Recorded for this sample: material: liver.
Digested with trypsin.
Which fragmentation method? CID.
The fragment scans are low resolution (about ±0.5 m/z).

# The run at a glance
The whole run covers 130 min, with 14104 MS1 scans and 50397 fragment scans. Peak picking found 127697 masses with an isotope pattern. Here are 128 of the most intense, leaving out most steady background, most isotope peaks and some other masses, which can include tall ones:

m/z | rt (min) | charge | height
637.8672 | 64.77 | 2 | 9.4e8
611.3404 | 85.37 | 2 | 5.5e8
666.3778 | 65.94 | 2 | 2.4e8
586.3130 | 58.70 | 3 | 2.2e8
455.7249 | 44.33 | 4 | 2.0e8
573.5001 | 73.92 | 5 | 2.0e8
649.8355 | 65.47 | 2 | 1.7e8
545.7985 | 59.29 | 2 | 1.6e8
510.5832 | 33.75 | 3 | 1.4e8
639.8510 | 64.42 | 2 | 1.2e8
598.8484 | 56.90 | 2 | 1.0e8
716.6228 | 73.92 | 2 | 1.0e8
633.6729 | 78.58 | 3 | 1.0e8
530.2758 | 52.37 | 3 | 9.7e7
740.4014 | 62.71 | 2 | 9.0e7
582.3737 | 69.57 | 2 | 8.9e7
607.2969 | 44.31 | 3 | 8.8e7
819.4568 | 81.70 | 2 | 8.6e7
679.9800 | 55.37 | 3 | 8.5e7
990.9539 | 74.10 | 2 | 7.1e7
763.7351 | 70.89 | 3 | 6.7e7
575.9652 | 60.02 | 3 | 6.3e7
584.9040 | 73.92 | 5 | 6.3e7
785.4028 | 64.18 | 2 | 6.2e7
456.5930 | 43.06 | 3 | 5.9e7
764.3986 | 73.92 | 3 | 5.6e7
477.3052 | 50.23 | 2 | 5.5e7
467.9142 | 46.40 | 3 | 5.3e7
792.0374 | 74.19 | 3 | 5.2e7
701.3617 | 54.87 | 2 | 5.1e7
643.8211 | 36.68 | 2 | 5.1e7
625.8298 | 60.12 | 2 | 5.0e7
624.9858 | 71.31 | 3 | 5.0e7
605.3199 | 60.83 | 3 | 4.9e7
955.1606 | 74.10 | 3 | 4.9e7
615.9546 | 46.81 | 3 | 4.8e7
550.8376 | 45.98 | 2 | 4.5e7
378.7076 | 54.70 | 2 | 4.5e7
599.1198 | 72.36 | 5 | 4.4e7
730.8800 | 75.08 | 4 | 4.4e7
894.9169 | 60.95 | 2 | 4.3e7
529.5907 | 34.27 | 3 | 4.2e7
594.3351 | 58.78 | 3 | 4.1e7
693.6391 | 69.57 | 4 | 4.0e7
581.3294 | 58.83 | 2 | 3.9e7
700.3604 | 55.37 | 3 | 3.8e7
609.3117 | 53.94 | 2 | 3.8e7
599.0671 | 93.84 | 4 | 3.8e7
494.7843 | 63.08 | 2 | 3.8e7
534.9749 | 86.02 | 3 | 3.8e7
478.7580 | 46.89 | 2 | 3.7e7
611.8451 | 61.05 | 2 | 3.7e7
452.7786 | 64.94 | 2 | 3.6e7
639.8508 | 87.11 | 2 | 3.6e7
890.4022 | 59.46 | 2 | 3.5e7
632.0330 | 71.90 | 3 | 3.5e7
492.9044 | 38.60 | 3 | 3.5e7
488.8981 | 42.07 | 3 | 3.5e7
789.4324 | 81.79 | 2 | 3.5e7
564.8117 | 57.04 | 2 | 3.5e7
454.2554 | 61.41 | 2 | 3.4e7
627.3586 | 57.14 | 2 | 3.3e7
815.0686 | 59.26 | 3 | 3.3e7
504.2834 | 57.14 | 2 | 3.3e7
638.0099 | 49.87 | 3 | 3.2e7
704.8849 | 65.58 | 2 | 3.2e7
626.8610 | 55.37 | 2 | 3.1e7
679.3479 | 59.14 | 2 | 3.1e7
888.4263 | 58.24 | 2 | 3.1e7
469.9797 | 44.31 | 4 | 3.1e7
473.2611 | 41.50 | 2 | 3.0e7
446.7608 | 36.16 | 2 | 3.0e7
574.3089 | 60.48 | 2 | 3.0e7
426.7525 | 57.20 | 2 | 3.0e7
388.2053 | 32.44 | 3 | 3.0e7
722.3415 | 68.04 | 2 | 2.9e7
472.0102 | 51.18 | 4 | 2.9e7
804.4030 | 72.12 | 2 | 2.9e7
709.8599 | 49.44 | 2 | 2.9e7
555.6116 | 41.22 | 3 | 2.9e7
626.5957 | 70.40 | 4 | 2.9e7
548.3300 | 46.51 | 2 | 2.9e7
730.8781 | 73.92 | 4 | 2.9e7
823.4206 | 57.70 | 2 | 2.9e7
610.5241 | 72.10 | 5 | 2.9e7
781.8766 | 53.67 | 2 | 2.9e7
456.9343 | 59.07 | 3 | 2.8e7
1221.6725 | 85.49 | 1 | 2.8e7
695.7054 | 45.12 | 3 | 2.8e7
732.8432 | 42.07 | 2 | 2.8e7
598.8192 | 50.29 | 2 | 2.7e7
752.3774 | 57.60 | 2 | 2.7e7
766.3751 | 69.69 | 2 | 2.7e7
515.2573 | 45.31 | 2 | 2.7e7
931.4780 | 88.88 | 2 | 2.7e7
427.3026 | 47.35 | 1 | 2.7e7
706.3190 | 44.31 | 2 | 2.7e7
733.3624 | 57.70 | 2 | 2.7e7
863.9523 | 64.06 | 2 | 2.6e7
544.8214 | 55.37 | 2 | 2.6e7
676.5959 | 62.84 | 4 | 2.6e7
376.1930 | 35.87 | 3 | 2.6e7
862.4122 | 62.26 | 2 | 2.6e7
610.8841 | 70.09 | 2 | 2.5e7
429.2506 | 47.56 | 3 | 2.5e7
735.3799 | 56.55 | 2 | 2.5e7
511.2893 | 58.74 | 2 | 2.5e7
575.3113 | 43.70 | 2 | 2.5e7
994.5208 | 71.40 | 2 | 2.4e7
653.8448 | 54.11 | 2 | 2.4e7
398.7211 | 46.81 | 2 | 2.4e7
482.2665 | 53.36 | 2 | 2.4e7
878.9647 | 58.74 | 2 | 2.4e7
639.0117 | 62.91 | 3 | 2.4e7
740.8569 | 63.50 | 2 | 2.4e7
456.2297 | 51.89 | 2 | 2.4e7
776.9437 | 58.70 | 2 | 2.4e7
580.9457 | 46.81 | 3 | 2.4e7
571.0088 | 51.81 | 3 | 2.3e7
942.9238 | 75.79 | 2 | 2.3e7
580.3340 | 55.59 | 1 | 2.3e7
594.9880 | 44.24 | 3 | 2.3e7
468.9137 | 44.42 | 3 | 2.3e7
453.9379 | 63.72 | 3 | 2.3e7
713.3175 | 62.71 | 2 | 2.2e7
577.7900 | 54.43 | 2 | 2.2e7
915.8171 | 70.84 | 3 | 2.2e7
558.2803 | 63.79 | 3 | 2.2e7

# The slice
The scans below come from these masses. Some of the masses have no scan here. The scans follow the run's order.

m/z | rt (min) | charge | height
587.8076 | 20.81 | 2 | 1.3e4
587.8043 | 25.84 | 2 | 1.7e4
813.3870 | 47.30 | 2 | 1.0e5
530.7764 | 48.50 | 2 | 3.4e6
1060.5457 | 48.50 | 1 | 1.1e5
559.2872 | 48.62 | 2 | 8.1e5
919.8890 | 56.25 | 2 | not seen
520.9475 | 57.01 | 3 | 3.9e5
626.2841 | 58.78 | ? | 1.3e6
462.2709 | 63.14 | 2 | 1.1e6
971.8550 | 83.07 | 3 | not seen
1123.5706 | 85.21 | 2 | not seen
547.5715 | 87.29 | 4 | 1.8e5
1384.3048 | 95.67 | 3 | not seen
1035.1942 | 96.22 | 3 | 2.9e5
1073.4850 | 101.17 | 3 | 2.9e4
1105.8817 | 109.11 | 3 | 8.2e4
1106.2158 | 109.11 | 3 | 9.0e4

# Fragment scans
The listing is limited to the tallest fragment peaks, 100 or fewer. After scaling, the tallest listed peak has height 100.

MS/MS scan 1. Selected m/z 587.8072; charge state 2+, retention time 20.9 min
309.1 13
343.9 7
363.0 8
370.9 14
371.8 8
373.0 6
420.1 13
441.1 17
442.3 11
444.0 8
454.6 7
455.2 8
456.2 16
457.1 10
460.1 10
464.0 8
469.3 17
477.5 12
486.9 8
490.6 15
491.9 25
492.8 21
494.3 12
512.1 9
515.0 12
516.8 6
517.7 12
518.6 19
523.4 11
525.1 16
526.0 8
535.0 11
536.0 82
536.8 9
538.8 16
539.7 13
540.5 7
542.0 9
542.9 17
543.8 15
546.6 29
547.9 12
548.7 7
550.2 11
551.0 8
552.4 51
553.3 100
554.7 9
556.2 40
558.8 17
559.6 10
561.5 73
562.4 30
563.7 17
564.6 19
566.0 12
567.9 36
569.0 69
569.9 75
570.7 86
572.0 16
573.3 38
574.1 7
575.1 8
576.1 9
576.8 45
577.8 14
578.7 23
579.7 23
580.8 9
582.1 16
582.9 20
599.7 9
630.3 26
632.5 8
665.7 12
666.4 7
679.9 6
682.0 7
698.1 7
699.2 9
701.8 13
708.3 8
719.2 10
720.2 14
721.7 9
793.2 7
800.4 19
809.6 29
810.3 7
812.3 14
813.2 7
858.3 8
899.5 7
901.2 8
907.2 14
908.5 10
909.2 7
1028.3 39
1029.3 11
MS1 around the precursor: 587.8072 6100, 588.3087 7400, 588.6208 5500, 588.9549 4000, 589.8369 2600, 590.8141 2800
Sequence: none found

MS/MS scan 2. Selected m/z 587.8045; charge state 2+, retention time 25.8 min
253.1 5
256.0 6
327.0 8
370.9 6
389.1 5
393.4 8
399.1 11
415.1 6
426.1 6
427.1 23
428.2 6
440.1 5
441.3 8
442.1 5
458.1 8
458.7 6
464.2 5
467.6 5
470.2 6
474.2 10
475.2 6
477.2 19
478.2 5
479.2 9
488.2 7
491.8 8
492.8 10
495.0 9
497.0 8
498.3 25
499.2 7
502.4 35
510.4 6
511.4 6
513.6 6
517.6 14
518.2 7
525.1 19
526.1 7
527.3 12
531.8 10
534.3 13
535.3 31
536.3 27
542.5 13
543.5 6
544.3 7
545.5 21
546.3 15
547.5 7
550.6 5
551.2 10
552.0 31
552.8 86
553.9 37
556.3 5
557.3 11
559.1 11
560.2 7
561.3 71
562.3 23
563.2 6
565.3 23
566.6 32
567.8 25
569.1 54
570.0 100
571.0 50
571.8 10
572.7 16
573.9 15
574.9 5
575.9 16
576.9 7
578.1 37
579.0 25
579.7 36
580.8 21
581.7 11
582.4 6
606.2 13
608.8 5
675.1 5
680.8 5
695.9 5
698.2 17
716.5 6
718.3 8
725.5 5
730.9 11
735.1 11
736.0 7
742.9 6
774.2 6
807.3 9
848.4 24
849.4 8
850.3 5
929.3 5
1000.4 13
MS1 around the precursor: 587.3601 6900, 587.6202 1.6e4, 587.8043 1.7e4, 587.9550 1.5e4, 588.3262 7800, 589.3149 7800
Sequence: no peptide assigned

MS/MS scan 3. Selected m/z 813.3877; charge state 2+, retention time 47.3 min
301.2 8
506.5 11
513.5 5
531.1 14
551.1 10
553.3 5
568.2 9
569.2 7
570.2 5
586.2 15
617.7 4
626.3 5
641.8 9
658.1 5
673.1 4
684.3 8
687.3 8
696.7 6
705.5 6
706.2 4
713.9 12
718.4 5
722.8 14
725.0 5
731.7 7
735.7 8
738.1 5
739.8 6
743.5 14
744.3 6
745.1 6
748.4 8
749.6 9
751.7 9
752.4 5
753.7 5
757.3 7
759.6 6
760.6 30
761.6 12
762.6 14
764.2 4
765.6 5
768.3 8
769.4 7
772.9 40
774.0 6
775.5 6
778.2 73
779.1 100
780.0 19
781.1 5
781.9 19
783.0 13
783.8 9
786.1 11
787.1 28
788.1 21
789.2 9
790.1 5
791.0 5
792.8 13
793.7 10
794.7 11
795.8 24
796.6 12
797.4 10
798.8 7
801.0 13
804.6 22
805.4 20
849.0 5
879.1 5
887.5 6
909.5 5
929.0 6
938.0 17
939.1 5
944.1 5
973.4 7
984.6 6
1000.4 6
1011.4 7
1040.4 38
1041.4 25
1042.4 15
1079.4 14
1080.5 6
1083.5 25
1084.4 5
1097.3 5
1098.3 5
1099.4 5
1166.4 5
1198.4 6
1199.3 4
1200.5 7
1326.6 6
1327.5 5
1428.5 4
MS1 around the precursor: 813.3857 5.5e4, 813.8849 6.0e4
Sequence: [Carbamidomethyl]-AALDGTPGM[Oxidation]IGYGMAK [less likely]
Ion assignments:
1040.4 → y10
1041.4 → y10+i
804.6 → precursor-18^2
586.2 → b6
713.9 → y14^2
551.1 → y5-18
568.2 → b6-18
749.6 → y15^2
887.5 → b9
1000.4 → b10
1198.4 → y12
626.3 → y6
1199.3 → y12+i

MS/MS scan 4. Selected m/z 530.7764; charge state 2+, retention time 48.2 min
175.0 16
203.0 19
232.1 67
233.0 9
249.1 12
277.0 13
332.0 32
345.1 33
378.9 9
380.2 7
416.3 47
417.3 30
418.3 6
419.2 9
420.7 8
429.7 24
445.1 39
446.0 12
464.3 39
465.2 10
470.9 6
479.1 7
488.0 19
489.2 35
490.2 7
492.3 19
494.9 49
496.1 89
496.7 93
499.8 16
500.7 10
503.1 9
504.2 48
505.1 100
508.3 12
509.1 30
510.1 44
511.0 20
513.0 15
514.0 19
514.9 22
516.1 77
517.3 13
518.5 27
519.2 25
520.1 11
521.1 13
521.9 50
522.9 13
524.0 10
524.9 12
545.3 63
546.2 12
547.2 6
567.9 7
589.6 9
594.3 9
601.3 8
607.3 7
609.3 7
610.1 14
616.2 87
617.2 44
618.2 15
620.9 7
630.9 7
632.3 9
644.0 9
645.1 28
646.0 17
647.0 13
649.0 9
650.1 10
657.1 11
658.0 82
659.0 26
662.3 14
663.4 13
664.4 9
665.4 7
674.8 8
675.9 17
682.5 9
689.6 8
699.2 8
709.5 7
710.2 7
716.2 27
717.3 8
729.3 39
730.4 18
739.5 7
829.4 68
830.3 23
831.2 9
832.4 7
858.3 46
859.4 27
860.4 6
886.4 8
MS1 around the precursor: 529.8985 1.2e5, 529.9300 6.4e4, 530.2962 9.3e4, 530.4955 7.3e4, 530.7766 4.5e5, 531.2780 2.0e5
Sequence: AMEIAEALGR [almost certain]
Ion assignments:
616.2 → y6
516.1 → b5
829.4 → b8
232.1 → y2
545.3 → y5
521.9 → precursor-18^2
416.3 → y4
858.3 → y8
617.2 → y6+i
729.3 → y7
445.1 → b4
345.1 → y3
332.0 → b3
645.1 → b6
716.2 → b7
859.4 → y8+i
429.7 → y8^2
830.3 → b8+i
203.0 → b2
730.4 → y7+i
175.0 → y1 or a2
517.3 → b5+i
546.2 → y5+i
446.0 → b4+i
717.3 → b7+i
886.4 → b9

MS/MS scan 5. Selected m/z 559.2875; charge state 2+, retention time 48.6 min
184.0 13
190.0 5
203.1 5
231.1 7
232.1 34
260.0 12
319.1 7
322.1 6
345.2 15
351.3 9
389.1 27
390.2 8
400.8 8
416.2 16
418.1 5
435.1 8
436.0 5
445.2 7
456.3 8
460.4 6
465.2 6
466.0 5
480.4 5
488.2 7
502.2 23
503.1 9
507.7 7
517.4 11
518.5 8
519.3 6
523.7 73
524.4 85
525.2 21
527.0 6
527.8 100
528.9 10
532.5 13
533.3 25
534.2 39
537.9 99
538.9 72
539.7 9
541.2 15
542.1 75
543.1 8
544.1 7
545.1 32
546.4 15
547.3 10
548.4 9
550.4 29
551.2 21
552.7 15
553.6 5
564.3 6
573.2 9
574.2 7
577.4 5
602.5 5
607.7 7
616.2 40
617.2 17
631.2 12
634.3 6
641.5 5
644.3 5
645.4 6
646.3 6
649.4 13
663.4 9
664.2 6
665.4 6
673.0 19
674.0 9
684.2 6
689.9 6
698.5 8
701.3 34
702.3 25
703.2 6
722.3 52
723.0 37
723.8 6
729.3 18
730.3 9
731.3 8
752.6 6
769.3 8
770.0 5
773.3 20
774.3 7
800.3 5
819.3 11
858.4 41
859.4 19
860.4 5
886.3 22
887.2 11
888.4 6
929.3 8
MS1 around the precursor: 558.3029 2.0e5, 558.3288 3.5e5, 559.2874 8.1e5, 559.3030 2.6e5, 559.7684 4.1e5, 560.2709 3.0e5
Sequence: [Carbamidomethyl]-AMEIAEALGR [about even] or AM[Carbamidomethyl]EIAEALGR [less likely]
These differ only in where the modification sits.
Ion assignments, assuming the first:
858.4 → y8
616.2 → y6
232.1 → y2 or a2
545.1 → y5
550.4 → precursor-18^2
389.1 → b3
502.2 → b4
886.3 → b8
773.3 → b7
859.4 → y8+i
729.3 → y7
617.2 → y6+i
416.2 → y4
345.2 → y3
260.0 → b2
887.2 → b8+i
730.3 → y7+i
573.2 → b5
503.1 → b4+i
390.2 → b3+i
774.3 → b7+i
684.2 → b6-18

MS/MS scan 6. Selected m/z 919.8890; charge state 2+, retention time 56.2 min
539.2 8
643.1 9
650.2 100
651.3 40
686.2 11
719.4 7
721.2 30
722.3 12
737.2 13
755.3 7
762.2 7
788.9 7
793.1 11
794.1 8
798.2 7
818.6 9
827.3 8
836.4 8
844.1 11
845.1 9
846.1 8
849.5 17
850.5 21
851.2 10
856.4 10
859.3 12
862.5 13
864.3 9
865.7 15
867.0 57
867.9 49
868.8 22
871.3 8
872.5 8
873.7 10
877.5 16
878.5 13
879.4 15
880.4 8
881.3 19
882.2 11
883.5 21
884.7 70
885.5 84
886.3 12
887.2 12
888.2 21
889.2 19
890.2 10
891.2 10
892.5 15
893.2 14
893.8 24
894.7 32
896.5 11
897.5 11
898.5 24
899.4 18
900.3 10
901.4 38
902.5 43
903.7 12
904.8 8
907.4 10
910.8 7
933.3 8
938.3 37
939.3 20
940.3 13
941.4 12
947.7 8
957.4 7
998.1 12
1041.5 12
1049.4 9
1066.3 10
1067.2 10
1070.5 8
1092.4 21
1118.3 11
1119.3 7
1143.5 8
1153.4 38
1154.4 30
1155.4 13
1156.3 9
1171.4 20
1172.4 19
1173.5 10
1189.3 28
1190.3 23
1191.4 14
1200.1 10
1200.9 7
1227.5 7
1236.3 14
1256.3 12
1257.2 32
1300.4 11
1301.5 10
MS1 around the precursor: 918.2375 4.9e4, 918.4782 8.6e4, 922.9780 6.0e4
Sequence: FDEFFSQGC[Carbamidomethyl]APGYE[Carbamidomethyl]K [more likely than not] or FDEFFSQGC[Carbamidomethyl]APGYEK[Carbamidomethyl] [less likely]
These differ only in where the modification sits.
Ion assignments, assuming the first:
650.2 → y5
651.3 → y5+i
901.4 → b7
1153.4 → y10
938.3 → y8
721.2 → y6
1154.4 → y10+i
1189.3 → b10
1190.3 → b10+i
939.3 → y8+i
1171.4 → b10-18
1172.4 → b10-18+i
881.3 → y7
722.3 → y6+i
1300.4 → y11
1118.3 → b9
686.2 → b5
882.2 → y7+i
1301.5 → y11+i
1049.4 → y9-17
539.2 → b4
788.9 → y13^2
910.8 → precursor-18^2
1119.3 → b9+i
755.3 → b6-18

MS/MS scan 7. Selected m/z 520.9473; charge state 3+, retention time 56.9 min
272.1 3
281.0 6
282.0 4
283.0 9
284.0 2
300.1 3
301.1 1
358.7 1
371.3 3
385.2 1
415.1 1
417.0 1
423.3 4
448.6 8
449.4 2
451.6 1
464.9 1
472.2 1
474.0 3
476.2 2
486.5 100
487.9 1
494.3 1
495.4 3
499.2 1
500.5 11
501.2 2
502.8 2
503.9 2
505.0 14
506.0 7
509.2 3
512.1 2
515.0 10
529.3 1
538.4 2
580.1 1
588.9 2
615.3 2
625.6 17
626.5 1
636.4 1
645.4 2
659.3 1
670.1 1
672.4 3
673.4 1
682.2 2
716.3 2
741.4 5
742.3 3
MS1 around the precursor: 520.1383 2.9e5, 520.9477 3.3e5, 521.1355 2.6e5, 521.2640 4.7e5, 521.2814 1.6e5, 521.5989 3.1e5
Sequence: [Carbamidomethyl]-GRLQFWTETLPR [about even]
Ion assignments:
486.5 → y4
515.0 → precursor-18^3
423.3 → b6^2
272.1 → y2
474.0 → b7^2
538.4 → b8^2
588.9 → b9^2

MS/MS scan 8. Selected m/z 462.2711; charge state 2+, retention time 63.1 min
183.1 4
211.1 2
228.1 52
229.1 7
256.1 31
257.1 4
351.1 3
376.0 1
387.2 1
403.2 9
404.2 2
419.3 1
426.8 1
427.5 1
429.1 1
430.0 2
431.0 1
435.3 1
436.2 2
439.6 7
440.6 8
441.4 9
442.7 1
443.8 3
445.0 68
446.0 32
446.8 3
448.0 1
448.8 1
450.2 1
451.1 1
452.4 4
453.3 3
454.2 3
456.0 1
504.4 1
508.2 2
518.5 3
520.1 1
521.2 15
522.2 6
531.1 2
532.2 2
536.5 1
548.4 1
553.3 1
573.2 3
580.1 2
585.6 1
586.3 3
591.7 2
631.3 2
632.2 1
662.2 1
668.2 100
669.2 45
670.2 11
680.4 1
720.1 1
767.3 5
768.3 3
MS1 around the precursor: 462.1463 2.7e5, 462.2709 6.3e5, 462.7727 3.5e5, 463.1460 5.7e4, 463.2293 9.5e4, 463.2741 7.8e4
Sequence: [Carbamidomethyl]-VVFGLFGK [highly likely]
Ion assignments:
668.2 → y6
228.1 → a2
669.2 → y6+i
256.1 → b2
521.2 → y5
403.2 → b3
522.2 → y5+i
767.3 → y7
573.2 → b5
351.1 → y3
768.3 → y7+i
404.2 → b3+i

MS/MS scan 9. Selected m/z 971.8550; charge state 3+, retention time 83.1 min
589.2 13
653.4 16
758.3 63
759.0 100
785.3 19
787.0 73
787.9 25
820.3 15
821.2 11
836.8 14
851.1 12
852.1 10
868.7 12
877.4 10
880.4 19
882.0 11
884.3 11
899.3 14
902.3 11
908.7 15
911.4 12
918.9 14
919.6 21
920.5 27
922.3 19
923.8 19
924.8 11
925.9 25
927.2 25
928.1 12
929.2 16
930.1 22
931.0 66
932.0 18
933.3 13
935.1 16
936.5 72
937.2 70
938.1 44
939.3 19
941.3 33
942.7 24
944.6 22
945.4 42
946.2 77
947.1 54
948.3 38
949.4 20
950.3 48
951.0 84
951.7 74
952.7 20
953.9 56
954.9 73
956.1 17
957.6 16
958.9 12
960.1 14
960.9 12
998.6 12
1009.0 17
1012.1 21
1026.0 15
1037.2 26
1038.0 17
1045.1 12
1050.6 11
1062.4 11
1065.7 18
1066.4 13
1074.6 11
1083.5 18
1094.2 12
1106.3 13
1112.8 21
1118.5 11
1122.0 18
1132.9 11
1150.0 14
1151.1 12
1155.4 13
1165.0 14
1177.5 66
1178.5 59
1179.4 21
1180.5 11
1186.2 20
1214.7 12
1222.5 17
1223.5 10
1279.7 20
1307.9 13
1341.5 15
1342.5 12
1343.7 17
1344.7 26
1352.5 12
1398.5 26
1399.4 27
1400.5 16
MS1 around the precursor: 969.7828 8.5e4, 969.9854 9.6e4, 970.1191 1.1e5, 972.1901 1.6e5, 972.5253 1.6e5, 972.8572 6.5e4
Sequence: [Carbamidomethyl]-IGEWELIQESGVPLKPLFGPGYTGIR [more likely than not]
Ion assignments:
1177.5 → y11
758.3 → y14^2
1178.5 → y11+i
1399.4 → b12+i
1398.5 → b12
944.6 → y18^2
1186.2 → y22^2
880.4 → b7-18 or y17^2
785.3 → b6
1122.0 → y21^2
1343.7 → y24^2
820.3 → y8
836.8 → y16^2

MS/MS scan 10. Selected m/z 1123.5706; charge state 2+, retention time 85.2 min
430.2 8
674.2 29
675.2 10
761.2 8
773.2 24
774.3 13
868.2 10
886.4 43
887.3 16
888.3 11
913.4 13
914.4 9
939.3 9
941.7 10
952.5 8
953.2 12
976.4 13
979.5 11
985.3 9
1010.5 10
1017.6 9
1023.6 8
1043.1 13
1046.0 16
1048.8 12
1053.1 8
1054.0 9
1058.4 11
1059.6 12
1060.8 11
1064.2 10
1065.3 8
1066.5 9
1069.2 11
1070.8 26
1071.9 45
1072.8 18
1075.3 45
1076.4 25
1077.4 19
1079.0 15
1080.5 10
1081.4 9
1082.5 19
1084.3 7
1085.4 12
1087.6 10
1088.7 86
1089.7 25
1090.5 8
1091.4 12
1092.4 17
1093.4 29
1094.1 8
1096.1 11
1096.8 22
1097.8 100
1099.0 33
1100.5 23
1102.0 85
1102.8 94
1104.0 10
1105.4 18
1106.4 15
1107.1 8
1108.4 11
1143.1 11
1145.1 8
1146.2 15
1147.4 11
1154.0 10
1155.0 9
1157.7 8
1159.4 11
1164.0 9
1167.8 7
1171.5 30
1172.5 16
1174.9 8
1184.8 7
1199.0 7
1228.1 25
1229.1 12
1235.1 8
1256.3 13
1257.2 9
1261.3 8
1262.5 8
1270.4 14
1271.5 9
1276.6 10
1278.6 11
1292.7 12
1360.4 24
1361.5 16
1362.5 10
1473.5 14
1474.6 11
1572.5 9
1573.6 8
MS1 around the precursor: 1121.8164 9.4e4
Sequence: [Carbamidomethyl]-IVNDDFSQVADVLVEDGVVR [less likely]
Ion assignments:
1075.3 → b9
886.4 → y8
1171.5 → y11
674.2 → y6
1076.4 → b9+i
773.2 → y7
1360.4 → b12
1100.5 → y10
887.3 → y8+i
1361.5 → b12+i
1172.5 → y11+i
1270.4 → y12
774.3 → y7+i
976.4 → b8
1058.4 → b9-17
675.2 → y6+i
1271.5 → y12+i
985.3 → y9
430.2 → y4
1261.3 → b11
761.2 → b6
1262.5 → b11+i

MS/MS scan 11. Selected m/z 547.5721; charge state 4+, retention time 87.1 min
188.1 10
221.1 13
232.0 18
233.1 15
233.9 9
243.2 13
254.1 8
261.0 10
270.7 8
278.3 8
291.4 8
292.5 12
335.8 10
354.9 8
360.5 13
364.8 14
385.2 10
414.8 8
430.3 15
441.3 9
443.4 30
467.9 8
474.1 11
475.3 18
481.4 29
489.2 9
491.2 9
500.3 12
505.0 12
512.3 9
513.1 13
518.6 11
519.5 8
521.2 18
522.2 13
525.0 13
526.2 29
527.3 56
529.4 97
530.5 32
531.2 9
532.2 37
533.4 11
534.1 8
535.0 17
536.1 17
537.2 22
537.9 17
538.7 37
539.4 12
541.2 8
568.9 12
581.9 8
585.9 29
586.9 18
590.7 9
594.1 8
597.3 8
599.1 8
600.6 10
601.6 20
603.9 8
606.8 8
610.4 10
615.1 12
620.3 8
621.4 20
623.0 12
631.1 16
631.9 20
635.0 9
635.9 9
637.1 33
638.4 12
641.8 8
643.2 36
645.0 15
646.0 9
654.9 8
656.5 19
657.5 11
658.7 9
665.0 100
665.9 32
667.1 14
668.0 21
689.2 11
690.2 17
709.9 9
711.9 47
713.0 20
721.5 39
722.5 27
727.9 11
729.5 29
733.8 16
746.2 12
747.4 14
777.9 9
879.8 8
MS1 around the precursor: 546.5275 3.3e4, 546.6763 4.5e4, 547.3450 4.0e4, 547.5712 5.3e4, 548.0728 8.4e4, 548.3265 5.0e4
Sequence: LFGLTTILSATALGFLAH[Carbamidomethyl]KR [about even] or LFGLTTILSATALGFLAHK[Carbamidomethyl]R [less likely]
These differ only in where the modification sits.
Ion assignments, assuming the first:
665.0 → y12^2
721.5 → y13^2
532.2 → b5
643.2 → y18^3 or b13-18^2
585.9 → y10^2
621.4 → y11^2
533.4 → b5+i
261.0 → b2

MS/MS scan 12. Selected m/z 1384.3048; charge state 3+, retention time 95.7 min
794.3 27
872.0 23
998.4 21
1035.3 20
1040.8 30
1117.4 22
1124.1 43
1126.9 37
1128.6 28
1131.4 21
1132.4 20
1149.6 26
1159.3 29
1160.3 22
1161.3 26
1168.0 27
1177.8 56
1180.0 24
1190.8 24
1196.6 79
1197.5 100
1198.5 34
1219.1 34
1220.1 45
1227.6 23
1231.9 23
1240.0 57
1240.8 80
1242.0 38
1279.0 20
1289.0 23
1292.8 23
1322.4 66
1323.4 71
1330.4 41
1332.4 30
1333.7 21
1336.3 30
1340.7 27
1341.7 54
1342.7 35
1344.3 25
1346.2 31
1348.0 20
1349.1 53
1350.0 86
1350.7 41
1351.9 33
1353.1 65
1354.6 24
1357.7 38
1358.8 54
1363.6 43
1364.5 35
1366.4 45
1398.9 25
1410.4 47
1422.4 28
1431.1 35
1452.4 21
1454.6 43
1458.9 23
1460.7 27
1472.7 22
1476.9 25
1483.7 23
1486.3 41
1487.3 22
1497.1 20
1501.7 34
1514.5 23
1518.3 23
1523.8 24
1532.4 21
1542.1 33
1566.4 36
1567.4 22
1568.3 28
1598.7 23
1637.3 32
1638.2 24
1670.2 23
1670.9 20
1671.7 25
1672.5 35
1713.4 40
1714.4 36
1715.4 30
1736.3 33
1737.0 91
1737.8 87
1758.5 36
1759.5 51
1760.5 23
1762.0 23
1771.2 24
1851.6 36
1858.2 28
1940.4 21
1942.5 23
Sequence: WTYEVPRDTC[Carbamidomethyl]LSYSPLLQNIFDEYSDYC[Carbamidomethyl]LTLC[Carbamidomethyl]K selected as M+1 [highly likely]
Ion assignments:
1350.0 → b22^2
1196.6 → y19^2
1240.0 → y20^2
1566.4 → y12
1219.1 → b20^2
1501.7 → y24^2
1736.3 → y28^2
794.3 → y6
1671.7 → b13
1292.8 → b21^2
1567.4 → y12+i
1131.4 → b9-17
1035.3 → y16^2

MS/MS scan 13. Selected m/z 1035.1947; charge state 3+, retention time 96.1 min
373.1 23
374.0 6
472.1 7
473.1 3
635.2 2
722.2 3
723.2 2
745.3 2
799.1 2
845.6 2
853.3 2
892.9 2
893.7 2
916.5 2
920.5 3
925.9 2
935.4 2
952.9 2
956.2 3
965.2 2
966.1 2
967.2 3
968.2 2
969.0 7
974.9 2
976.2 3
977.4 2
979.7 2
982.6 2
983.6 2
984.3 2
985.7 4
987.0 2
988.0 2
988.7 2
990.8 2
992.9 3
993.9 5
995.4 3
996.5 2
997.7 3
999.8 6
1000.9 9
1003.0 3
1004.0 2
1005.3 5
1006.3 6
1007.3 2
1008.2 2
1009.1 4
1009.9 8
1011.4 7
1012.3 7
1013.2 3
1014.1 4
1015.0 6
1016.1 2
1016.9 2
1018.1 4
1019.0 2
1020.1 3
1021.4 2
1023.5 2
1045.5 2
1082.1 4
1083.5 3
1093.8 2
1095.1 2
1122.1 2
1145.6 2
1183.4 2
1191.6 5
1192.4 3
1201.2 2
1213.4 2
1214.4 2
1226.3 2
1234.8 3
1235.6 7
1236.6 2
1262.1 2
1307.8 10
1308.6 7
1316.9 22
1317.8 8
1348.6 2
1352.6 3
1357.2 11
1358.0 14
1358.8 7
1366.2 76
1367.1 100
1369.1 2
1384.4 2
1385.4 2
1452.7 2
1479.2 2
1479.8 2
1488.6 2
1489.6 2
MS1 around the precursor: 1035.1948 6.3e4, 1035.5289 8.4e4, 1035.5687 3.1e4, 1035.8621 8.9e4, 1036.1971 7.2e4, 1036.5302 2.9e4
Sequence: GYSGISLETLKQVIEAFNASC[Carbamidomethyl]LSYVPEK [highly likely]
Ion assignments:
1366.2 → b25^2
373.1 → y3
1316.9 → b24^2
1358.0 → b25-17^2
1357.2 → b25-18^2
1307.8 → b24-18^2
472.1 → y4
374.0 → y3+i
1191.6 → b22^2
995.4 → y8
976.2 → b18^2
722.2 → y6
473.1 → y4+i
845.6 → b16^2
635.2 → y5
996.5 → y8+i
723.2 → y6+i

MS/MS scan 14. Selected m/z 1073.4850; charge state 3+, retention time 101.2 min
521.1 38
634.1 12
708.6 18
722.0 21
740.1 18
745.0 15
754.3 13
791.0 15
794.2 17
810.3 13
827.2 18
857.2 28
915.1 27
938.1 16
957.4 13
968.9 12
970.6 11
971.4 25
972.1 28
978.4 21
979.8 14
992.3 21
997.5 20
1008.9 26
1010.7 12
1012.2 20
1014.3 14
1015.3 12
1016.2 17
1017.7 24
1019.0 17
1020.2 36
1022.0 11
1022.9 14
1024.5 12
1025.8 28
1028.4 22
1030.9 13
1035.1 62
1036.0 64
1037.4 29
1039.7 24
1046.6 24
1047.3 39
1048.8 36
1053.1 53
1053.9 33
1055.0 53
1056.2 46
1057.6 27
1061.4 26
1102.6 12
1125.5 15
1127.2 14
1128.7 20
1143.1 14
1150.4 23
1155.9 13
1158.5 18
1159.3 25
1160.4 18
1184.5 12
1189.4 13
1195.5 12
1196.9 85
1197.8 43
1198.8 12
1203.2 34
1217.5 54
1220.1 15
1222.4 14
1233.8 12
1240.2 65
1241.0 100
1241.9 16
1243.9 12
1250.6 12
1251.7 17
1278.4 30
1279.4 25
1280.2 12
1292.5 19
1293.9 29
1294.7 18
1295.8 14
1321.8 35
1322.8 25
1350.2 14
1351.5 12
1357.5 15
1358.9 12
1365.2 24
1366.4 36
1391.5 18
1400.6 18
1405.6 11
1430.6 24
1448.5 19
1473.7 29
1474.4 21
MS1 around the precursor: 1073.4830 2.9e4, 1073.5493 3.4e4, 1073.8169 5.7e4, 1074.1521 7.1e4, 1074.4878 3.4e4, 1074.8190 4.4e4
Sequence: DTC[Carbamidomethyl]LSYSPLLQNIFDEYSDYC[Carbamidomethyl]LTLC[Carbamidomethyl]K [almost certain]
Ion assignments:
1196.9 → y19^2
1240.2 → y20^2
1035.1 → y16^2
521.1 → y4
1321.8 → y21^2
1278.4 → b11
1037.4 → b9
857.2 → y13^2
1279.4 → b11+i
1159.3 → y9
1365.2 → y22^2
1150.4 → b10
1160.4 → y9+i
740.1 → b6
827.2 → b7
794.2 → y6
957.4 → y7
634.1 → y5

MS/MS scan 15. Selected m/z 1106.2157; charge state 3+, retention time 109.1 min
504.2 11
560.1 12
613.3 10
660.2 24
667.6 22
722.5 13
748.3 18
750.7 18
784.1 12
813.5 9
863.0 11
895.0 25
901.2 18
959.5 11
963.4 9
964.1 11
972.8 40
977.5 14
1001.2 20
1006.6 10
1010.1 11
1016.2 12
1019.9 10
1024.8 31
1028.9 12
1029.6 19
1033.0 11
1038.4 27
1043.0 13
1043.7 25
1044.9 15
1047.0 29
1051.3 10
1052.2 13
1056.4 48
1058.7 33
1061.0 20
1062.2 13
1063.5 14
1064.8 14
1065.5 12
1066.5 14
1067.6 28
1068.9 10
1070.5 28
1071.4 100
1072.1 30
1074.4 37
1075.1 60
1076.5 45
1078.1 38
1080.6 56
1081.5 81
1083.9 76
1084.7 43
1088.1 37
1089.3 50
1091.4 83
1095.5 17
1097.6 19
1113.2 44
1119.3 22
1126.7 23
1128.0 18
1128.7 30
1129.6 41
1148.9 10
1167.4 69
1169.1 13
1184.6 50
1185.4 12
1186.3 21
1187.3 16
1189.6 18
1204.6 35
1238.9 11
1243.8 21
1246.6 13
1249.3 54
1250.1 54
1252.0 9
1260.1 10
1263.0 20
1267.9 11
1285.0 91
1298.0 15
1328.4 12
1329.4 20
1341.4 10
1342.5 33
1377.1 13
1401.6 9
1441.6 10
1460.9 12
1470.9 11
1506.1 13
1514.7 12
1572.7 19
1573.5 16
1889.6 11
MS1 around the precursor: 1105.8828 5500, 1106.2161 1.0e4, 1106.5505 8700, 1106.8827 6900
Sequence: TAFDEAIAELDTLNEDSYKDSTLIMQLLR selected as M+1 [highly likely]
Ion assignments:
1285.0 → y22^2
1249.3 → y21^2
1184.6 → y20^2
1074.4 → y9
1070.5 → y18^2
660.2 → y5
1572.7 → y27^2
1128.0 → y19^2
1189.6 → y10
748.3 → b7
1377.1 → y24^2
1514.7 → b27^2
1441.6 → y25^2
1341.4 → y23^2
1019.9 → y17^2
963.4 → y16^2

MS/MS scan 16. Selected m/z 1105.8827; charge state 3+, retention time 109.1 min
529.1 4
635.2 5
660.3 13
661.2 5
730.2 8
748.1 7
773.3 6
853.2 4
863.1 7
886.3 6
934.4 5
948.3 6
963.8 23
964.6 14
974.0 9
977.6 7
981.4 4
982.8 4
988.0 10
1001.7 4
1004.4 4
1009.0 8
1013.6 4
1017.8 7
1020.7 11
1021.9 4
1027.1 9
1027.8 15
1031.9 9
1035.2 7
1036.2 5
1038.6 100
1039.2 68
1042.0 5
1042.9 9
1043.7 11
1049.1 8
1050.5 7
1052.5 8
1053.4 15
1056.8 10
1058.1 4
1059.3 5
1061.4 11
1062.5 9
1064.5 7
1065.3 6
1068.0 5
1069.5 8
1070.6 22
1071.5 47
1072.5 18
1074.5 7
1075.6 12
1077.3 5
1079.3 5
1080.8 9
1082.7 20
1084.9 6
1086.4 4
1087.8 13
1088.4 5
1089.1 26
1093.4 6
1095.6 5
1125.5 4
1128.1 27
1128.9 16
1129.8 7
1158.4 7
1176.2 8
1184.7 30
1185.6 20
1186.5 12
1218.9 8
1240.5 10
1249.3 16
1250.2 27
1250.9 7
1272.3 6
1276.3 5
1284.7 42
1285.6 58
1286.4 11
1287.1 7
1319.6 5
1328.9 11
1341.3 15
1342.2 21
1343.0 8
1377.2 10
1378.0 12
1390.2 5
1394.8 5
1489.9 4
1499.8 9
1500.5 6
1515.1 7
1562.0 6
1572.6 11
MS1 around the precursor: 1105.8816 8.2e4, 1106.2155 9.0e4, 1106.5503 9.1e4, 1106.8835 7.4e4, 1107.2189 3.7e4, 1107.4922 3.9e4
Sequence: TAFDEAIAELDTLNEDSYKDSTLIMQLLR [almost certain]
Ion assignments:
1284.7 → y22^2
1184.7 → y20^2
1128.1 → y19^2
963.8 → y16^2
1070.6 → y18^2
1249.3 → y21^2
1341.3 → y23^2
660.3 → y5
1572.6 → y27^2
1328.9 → b24^2
1377.2 → y24^2
1074.5 → y9
1272.3 → b23^2
661.2 → y5+i
635.2 → b6

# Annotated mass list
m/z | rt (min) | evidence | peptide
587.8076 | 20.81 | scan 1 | unlabelled
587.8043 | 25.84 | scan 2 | unlabelled
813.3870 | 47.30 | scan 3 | [Carbamidomethyl]-AALDGTPGM[Oxidation]IGYGMAK (only a guess)
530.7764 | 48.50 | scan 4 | AMEIAEALGR
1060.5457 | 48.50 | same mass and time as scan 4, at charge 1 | AMEIAEALGR
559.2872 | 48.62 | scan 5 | [Carbamidomethyl]-AMEIAEALGR (only a guess)
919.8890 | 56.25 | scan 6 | FDEFFSQGC[Carbamidomethyl]APGYE[Carbamidomethyl]K (uncertain)
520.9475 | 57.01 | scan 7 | [Carbamidomethyl]-GRLQFWTETLPR (uncertain)
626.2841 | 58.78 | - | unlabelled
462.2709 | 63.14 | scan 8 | [Carbamidomethyl]-VVFGLFGK
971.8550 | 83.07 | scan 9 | [Carbamidomethyl]-IGEWELIQESGVPLKPLFGPGYTGIR (uncertain)
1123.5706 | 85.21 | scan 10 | [Carbamidomethyl]-IVNDDFSQVADVLVEDGVVR (only a guess)
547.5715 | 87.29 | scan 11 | LFGLTTILSATALGFLAH[Carbamidomethyl]KR (only a guess)
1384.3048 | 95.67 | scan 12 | WTYEVPRDTC[Carbamidomethyl]LSYSPLLQNIFDEYSDYC[Carbamidomethyl]LTLC[Carbamidomethyl]K selected as M+1
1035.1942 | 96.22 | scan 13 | GYSGISLETLKQVIEAFNASC[Carbamidomethyl]LSYVPEK
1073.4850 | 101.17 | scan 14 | DTC[Carbamidomethyl]LSYSPLLQNIFDEYSDYC[Carbamidomethyl]LTLC[Carbamidomethyl]K
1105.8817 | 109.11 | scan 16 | TAFDEAIAELDTLNEDSYKDSTLIMQLLR
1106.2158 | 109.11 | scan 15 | TAFDEAIAELDTLNEDSYKDSTLIMQLLR selected as M+1